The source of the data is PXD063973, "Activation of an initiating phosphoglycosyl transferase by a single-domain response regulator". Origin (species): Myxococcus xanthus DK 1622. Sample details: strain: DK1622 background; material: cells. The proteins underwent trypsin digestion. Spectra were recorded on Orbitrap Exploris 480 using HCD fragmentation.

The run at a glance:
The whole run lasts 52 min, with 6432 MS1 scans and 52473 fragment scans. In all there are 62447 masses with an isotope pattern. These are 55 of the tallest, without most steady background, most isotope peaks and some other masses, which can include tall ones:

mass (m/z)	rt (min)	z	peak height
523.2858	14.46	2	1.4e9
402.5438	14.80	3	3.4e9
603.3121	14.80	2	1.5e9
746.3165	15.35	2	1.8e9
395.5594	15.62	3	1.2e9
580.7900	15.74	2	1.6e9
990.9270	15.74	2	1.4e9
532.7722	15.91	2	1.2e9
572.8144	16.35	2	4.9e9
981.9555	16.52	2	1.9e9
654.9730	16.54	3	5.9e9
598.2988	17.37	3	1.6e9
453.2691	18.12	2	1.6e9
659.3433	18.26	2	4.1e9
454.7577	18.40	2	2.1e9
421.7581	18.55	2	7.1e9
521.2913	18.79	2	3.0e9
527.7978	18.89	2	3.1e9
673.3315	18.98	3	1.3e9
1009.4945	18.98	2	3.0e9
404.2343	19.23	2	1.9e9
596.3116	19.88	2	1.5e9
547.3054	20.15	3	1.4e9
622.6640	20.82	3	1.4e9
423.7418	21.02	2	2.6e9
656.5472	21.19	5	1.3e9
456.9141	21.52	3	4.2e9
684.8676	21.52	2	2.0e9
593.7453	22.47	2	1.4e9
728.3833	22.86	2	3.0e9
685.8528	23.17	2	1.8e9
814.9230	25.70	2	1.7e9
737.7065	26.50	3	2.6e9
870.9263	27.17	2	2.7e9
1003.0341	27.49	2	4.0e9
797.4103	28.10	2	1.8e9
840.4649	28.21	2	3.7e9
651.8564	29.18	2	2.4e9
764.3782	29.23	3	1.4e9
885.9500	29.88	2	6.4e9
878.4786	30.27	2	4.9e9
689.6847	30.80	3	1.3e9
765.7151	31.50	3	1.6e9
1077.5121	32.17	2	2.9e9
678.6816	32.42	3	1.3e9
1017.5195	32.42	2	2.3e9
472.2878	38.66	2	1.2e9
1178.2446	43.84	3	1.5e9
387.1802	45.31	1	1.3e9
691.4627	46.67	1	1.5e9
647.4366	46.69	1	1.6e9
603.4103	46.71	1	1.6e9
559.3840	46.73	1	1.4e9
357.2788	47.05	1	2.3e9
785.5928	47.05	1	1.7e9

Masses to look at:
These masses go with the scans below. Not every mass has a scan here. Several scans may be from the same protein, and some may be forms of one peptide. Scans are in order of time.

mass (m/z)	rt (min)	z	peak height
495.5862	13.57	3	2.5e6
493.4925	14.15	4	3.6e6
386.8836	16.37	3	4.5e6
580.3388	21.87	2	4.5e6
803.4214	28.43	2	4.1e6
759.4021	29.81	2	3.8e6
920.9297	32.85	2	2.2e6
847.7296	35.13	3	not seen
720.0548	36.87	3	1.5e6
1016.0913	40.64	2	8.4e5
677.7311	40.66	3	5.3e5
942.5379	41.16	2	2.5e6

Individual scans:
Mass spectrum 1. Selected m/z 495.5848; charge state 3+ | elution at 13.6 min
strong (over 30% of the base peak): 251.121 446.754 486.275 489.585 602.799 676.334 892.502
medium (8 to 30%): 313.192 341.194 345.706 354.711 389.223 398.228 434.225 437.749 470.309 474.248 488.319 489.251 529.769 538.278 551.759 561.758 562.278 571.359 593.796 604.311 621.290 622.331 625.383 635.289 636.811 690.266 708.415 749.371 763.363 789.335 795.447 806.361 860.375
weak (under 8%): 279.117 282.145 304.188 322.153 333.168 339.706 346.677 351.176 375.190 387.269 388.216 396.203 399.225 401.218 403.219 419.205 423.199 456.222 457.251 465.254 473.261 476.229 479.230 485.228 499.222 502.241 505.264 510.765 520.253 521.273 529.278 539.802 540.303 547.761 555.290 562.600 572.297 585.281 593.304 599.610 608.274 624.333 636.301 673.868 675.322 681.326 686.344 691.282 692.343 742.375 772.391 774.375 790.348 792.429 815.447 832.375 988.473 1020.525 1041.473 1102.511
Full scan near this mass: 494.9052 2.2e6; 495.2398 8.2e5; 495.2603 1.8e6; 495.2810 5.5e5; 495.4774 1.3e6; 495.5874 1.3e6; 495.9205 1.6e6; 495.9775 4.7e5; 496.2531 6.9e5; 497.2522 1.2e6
Peak identities: [(387.269, "y3 +VLR"), (488.319, "y4 +T"), (625.383, "y5 +H"), (313.192, "y5(2+)"), (399.225, "y10(3+)"), (690.266, "b6"), (789.335, "b7 +V"), (860.375, "b8 +A"), (499.222, "b9(2+) +H"), (470.309, "y4-18"), (304.188, "y5-18(2+)"), (339.706, "y6-18(2+)"), (892.502, "y8-18"), (446.754, "y8-18(2+)"), (279.117, "b5-18(2+)"), (832.375, "a8"), (489.585, "parent-18(3+)"), (423.199, "internal DVAH")]
Candidate: SSDREDVAHTVLR
Match confidence: 90%
From: General secretory system II protein E, N-terminal domain protein (MXAN_4436, Q1D416)

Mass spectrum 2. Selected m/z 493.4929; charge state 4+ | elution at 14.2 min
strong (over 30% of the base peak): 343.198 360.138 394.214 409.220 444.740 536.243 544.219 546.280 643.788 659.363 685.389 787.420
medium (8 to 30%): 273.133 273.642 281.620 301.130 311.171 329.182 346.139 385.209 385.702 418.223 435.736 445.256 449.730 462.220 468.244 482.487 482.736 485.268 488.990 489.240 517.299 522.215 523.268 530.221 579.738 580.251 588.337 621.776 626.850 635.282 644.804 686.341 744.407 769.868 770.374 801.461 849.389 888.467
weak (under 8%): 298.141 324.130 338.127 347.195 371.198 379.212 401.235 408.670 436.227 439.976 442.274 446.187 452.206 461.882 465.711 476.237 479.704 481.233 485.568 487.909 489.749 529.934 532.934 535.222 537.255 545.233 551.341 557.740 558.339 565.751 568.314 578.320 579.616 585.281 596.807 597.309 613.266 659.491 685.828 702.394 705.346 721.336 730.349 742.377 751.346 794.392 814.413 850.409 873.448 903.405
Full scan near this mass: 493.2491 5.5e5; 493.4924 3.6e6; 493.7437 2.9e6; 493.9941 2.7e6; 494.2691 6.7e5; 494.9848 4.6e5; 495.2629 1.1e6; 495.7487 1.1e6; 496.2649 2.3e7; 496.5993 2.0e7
Peak identities: nothing assigned
Candidate: unknown

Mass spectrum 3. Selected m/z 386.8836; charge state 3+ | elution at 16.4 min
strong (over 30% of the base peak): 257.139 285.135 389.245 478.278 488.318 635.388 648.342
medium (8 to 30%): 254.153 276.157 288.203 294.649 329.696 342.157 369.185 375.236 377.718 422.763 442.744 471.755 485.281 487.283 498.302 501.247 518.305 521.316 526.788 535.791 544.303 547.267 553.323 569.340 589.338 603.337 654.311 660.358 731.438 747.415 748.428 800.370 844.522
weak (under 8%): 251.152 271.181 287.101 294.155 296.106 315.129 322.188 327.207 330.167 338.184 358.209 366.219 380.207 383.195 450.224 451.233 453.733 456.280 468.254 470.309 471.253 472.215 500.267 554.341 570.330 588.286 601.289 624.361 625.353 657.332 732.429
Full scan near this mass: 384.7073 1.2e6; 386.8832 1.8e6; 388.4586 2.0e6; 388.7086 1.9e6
Peak identities: [(276.157, "y2 +EK"), (389.245, "y3 +I"), (603.337, "y5 +DV"), (731.438, "y6 +K"), (366.219, "y6(2+)"), (844.522, "y7 +L"), (422.763, "y7(2+)"), (487.283, "y8(2+) +E"), (544.303, "y9(2+) +N"), (315.129, "b3 +ANE"), (478.278, "y8-18(2+)"), (535.791, "y9-17(2+)"), (654.311, "b6-17")]
Candidate: ANELKDVIEK
Match confidence: 99%
From: Type IV pili twitching motility protein PilT (BHS09_02025, A0AAE6FV31)

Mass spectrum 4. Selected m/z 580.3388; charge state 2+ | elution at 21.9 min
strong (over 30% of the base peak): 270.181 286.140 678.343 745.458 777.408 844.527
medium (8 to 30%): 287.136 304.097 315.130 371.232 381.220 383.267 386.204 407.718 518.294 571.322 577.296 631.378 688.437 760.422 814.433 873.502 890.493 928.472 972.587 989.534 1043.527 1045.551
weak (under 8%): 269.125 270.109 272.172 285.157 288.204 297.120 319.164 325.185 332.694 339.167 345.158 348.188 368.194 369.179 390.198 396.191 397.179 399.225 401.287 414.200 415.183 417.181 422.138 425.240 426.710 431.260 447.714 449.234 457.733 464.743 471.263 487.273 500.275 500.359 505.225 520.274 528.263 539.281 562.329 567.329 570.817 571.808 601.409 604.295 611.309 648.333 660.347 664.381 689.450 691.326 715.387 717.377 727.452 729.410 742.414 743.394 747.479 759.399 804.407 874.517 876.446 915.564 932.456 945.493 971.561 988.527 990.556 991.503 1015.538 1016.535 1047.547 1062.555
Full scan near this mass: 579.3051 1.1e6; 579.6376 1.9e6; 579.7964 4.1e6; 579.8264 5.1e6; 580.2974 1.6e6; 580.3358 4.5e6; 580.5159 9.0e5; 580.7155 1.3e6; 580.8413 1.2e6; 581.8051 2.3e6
Peak identities: [(348.188, "y4"), (449.234, "y5 +T"), (520.274, "y6 +A"), (577.296, "y7 +G"), (678.343, "y8 +T"), (777.408, "y9 +V"), (890.493, "y10 +L"), (270.181, "b3 +GLV"), (383.267, "b4 +L"), (759.399, "y9-18"), (971.561, "y11-18")]
Candidate: GLVLVTGATGSGK
Match confidence: 99%
From: Type IV pili twitching motility protein PilT (BHS09_02025, A0AAE6FV31)

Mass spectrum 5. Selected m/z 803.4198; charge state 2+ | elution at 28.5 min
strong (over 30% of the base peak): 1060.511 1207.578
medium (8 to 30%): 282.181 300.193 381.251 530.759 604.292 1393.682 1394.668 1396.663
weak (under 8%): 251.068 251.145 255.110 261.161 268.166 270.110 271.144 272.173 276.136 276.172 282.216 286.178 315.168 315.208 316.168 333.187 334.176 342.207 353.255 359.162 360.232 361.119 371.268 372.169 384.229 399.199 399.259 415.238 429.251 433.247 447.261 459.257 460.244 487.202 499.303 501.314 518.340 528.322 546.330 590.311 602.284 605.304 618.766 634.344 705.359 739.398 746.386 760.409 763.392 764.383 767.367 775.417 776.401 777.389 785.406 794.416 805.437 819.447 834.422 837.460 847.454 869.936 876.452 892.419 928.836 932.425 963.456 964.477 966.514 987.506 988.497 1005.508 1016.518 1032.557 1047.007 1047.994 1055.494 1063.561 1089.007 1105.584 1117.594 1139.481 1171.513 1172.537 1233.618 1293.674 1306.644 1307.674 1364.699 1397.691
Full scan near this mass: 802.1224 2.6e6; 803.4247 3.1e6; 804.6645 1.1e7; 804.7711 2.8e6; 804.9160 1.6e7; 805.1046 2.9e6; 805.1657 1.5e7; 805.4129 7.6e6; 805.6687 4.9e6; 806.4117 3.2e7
Peak identities: [(892.419, "y7"), (963.456, "y8 +A"), (1060.511, "y9 +P"), (530.759, "y9(2+)"), (1207.578, "y10 +F"), (604.292, "y10(2+)"), (1306.644, "y11 +V"), (1393.682, "y12 +S"), (300.193, "b3 +LVS"), (399.259, "b4 +V"), (546.330, "b5 +F"), (282.181, "b3-18"), (381.251, "b4-18"), (528.322, "b5-18"), (371.268, "a4"), (794.416, "parent-18(2+)"), (268.166, "internal VSV-18"), (286.178, "internal VSV"), (316.168, "internal FPA"), (334.176, "internal SVF"), (415.238, "internal VFPA"), (433.247, "internal VSVF")]
Candidate: LVSVFPAEEQTMVR
Match confidence: 99%
From: Type IV pili twitching motility protein PilT (BHS09_02025, A0AAE6FV31)

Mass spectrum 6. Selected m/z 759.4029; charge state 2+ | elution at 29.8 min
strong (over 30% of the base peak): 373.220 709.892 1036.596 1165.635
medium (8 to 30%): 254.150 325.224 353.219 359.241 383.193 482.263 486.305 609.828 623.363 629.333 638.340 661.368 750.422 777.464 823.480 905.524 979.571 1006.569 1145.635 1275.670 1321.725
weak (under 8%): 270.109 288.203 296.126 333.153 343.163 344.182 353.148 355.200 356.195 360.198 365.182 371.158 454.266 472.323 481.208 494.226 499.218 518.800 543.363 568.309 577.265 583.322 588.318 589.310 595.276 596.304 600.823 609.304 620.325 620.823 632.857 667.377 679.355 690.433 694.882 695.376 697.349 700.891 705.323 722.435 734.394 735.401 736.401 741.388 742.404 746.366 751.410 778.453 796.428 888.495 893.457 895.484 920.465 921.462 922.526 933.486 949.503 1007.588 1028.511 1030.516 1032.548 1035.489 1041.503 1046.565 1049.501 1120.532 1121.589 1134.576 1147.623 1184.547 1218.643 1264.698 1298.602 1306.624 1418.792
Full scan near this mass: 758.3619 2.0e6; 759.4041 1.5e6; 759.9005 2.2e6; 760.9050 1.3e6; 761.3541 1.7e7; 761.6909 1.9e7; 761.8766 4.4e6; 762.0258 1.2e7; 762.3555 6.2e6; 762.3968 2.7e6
Peak identities: [(288.203, "y2 +LR"), (359.241, "y3 +A"), (472.323, "y4 +I"), (543.363, "y5 +A"), (690.433, "y6 +F"), (777.464, "y7 +S"), (905.524, "y8 +Q"), (1006.569, "y9 +T"), (1121.589, "y10 +D"), (1218.643, "y11 +P"), (609.828, "y11(2+)"), (1275.670, "y12 +G"), (638.340, "y12(2+)"), (694.882, "y13(2+) +I"), (888.495, "y8-17"), (600.823, "y11-18(2+)"), (629.333, "y12-18(2+)"), (494.226, "b5-18"), (595.276, "b6-18"), (270.109, "internal GPD"), (371.158, "internal GPDT"), (383.193, "internal IGPD")]
Candidate: EIGPDTQSFAIALR
Match confidence: 99%
From: Type IV pili twitching motility protein PilT (BHS09_02025, A0AAE6FV31)
Apparently also in the isolation window: AFNFDGEFNIANR (2+, m/z 757.86): b3 333.153, y3 360.198, y6 734.394, y8 920.465, y9 1035.489

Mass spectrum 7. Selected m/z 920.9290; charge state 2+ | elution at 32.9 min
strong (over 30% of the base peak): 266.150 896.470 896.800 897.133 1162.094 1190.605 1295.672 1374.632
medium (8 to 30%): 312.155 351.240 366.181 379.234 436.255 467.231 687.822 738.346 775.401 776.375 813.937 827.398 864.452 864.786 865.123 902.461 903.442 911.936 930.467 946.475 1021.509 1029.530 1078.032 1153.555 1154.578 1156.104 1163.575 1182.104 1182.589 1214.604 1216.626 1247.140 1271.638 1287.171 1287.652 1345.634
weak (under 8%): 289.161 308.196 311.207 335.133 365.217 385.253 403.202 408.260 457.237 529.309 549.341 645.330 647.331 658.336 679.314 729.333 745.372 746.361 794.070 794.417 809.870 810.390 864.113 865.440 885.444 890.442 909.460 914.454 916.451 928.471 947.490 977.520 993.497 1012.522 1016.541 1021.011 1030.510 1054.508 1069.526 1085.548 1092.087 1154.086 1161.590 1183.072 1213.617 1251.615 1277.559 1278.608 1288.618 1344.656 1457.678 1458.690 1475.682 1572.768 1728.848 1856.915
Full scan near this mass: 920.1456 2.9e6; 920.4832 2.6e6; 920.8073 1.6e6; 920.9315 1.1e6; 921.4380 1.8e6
Peak identities: [(289.161, "y2 +NR"), (403.202, "y3 +N"), (647.331, "y5 +ML"), (776.375, "y6 +E"), (946.475, "y8 +GL"), (1277.559, "y11 +DTD"), (1374.632, "y12 +P"), (687.822, "y12(2+)"), (1475.682, "y13 +T"), (738.346, "y13(2+)"), (366.181, "b3 +FAF"), (467.231, "b4 +T"), (679.314, "b6 +PD"), (928.471, "y8-18"), (1457.678, "y13-18"), (729.333, "y13-18(2+)"), (911.936, "parent-18(2+)"), (1458.690, "y13-18 isotope")]
Candidate: FAFTPDTDGLEMLNNR
Match confidence: 99%
From: Putative Flp pilus-assembly TadG-like N-terminal domain-containing protein (MXAN_4659, Q1D3E8)

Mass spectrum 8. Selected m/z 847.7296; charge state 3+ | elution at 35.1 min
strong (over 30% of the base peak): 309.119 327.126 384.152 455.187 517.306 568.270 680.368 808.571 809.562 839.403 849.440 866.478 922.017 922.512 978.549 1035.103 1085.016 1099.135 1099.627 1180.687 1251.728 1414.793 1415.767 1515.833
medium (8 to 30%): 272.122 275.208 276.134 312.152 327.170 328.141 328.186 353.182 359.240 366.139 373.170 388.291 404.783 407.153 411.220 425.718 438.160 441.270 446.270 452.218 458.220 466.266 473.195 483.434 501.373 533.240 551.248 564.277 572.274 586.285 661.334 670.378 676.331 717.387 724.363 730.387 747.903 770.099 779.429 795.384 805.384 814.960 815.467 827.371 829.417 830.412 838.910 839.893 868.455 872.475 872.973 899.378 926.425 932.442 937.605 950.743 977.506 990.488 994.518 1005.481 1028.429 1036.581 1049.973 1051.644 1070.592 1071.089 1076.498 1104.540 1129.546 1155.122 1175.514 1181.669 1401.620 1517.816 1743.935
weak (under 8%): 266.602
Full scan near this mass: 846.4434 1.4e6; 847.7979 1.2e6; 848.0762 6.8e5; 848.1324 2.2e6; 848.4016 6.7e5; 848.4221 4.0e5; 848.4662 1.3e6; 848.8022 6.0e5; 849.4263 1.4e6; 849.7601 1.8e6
Peak identities: [(359.240, "y3 +ALR"), (446.270, "y4 +S"), (517.306, "y5 +A"), (680.368, "y6 +Y"), (779.429, "y7 +V"), (866.478, "y8 +S"), (994.518, "y9 +Q"), (1085.016, "y19(2+)"), (272.122, "b3 +AAE"), (373.170, "b4 +T"), (795.384, "b8"), (926.425, "b9 +M"), (849.440, "y8-17"), (977.506, "y9-17"), (1076.498, "y19-17(2+)"), (452.218, "b5-18")]
Candidate: AAETPPDLMSEEEFQSVYASALR
Match confidence: 99%
From: General secretory system II protein E, N-terminal domain protein (MXAN_4436, Q1D416)
Apparently also in the isolation window: ESQGALIVDLTYAENEPPILLKK (3+, m/z 847.80): y2 275.208, y3 388.291, b5 473.195, y4 501.373, y8 937.605, y9 1051.644, y10 1180.687, y11 1251.728, y12 1414.793, y13 1515.833, y15 1743.935

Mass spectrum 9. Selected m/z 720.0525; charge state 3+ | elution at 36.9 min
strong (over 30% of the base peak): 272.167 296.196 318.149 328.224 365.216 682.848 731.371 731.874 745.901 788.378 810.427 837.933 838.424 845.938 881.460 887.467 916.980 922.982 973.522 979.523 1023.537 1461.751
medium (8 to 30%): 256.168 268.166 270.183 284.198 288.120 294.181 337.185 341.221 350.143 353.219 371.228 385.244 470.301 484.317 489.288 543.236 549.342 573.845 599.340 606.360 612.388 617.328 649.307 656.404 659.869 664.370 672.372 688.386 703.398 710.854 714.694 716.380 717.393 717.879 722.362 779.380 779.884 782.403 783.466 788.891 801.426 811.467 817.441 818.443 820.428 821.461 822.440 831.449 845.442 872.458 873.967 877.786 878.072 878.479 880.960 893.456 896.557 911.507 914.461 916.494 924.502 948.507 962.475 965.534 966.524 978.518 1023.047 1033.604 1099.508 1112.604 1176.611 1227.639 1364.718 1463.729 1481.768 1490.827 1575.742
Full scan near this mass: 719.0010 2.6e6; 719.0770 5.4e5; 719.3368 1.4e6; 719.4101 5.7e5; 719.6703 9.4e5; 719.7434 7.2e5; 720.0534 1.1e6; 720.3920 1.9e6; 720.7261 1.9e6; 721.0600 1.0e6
Peak identities: [(294.181, "y2 +FK"), (365.216, "y3 +A"), (549.342, "y5 +AI"), (664.370, "y6 +D"), (965.534, "y9 +STL"), (1112.604, "y10 +F"), (1227.639, "y11 +D"), (682.848, "y12(2+) +H"), (1461.751, "y13 +P"), (731.371, "y13(2+)"), (788.378, "y14(2+) +N"), (837.933, "y15(2+) +V"), (887.467, "y16(2+) +V"), (922.982, "y17(2+) +A"), (979.523, "y18(2+) +I"), (1023.047, "y19(2+) +S"), (385.244, "b4"), (484.317, "b5 +V"), (948.507, "y9-17"), (722.362, "y13-18(2+)"), (779.380, "y14-18(2+)"), (779.884, "y14-17(2+)"), (914.461, "y17-17(2+)"), (296.196, "b3-18"), (1176.611, "b11-17"), (256.168, "internal AIA"), (270.183, "internal AVV"), (284.198, "internal IAV"), (371.228, "internal SIAV"), (731.874, "y13(2+) isotope")]
Candidate: LSIAVVNPHDFSTLDAIAFK
Match confidence: 90%
From: General secretory system II protein E, N-terminal domain protein (MXAN_4436, Q1D416)

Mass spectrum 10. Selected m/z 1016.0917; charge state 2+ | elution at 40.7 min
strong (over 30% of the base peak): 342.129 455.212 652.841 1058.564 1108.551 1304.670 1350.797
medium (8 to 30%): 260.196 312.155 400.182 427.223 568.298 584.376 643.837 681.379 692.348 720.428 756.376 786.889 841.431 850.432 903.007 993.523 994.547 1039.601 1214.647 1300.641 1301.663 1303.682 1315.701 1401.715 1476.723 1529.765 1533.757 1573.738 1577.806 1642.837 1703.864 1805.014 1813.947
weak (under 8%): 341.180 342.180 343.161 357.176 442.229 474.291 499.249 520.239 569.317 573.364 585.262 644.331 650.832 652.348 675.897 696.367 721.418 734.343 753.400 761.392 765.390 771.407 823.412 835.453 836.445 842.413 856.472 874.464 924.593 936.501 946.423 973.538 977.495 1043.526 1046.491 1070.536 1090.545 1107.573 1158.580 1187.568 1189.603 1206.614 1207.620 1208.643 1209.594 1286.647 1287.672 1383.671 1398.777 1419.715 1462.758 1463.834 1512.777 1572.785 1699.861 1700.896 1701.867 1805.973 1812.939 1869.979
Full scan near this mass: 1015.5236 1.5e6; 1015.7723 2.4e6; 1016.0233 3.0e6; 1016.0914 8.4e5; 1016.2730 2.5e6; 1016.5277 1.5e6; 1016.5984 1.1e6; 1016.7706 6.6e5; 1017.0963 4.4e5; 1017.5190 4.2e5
Peak identities: [(260.196, "y2 +LK"), (584.376, "y5 +PQV"), (924.593, "y9"), (1039.601, "y10 +D"), (1350.797, "y13 +PTI"), (675.897, "y13(2+)"), (1805.014, "y17"), (903.007, "y17(2+)"), (568.298, "b5"), (681.379, "b6 +I"), (1107.573, "b10")]
Candidate: IIPDEIPTIDGLGLPQVLK
Match confidence: 90%
From: Type IV pili twitching motility protein PilT (BHS09_02025, A0AAE6FV31)
Apparently also in the isolation window: SGTLTYEAVHQLTQLGLGQSTAVGIGGDPVNGTDFVDVLK (4+, m/z 1015.27): y4 474.291, y5 573.364, y6 720.428, y7 835.453, y8 936.501, y9 993.523, b11 1187.568, y12 1303.682, b14 1529.765, b15 1642.837, b16 1699.861, b17 1812.939, b18 1869.979

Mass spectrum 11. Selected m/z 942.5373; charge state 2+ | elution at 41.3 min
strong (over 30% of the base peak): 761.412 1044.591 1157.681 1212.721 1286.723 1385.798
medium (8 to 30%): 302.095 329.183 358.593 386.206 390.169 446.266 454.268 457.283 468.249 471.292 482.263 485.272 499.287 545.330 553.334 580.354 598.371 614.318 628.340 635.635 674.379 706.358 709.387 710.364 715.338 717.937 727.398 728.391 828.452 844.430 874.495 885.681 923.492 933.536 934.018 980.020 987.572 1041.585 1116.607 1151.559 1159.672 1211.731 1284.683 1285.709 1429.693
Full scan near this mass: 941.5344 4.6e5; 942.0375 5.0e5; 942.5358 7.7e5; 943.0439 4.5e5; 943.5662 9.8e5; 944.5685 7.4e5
Peak identities: [(446.266, "y4"), (545.330, "y5 +V"), (674.379, "y6 +E"), (761.412, "y7 +S"), (874.495, "y8 +L"), (987.572, "y9 +L"), (1044.591, "y10 +G"), (1157.681, "y11 +L"), (1286.723, "y12 +E"), (1385.798, "y13 +V"), (386.206, "b4"), (499.287, "b5 +L"), (727.398, "b7 +VE"), (482.263, "b5-17"), (580.354, "b6-18"), (709.387, "b7-18"), (710.364, "b7-17"), (471.292, "a5"), (933.536, "parent-18(2+)"), (934.018, "parent-17(2+)"), (329.183, "internal TNL")]
Candidate: LGTNLVELGLLSEVDLAK
Match confidence: 99%
From: General secretory system II protein E, N-terminal domain protein (MXAN_4436, Q1D416)

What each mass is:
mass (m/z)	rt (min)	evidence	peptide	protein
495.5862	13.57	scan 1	SSDREDVAHTVLR	General secretory system II protein E, N-terminal domain protein (Q1D416)
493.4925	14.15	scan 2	unknown	-
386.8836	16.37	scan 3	ANELKDVIEK	Type IV pili twitching motility protein PilT (A0AAE6FV31)
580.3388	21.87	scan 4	GLVLVTGATGSGK	Type IV pili twitching motility protein PilT (A0AAE6FV31)
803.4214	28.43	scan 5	LVSVFPAEEQTMVR	Type IV pili twitching motility protein PilT (A0AAE6FV31)
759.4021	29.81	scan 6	EIGPDTQSFAIALR	Type IV pili twitching motility protein PilT (A0AAE6FV31)
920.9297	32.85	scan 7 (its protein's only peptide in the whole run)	FAFTPDTDGLEMLNNR	Putative Flp pilus-assembly TadG-like N-terminal domain-containing protein (Q1D3E8) (rests on one peptide)
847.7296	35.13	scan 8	AAETPPDLMSEEEFQSVYASALR	General secretory system II protein E, N-terminal domain protein (Q1D416)
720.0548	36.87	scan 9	LSIAVVNPHDFSTLDAIAFK	General secretory system II protein E, N-terminal domain protein (Q1D416)
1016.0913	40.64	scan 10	IIPDEIPTIDGLGLPQVLK	Type IV pili twitching motility protein PilT (A0AAE6FV31)
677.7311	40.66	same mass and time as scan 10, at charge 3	IIPDEIPTIDGLGLPQVLK	Type IV pili twitching motility protein PilT (A0AAE6FV31)
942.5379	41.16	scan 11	LGTNLVELGLLSEVDLAK	General secretory system II protein E, N-terminal domain protein (Q1D416)

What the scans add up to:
- Scans 1, 8, 9 and 11: 4 peptides of General secretory system II protein E, N-terminal domain protein (MXAN_4436, Q1D416). These scans cover residues 32-49, 94-113, 165-187 and 284-296 of its 431 residues.
- Scans 3, 4, 5, 6 and 10: 5 peptides of Type IV pili twitching motility protein PilT (BHS09_02025, A0AAE6FV31). These scans cover residues 109-127, 135-147, 188-201, 251-264 and 310-319 of its 364 residues.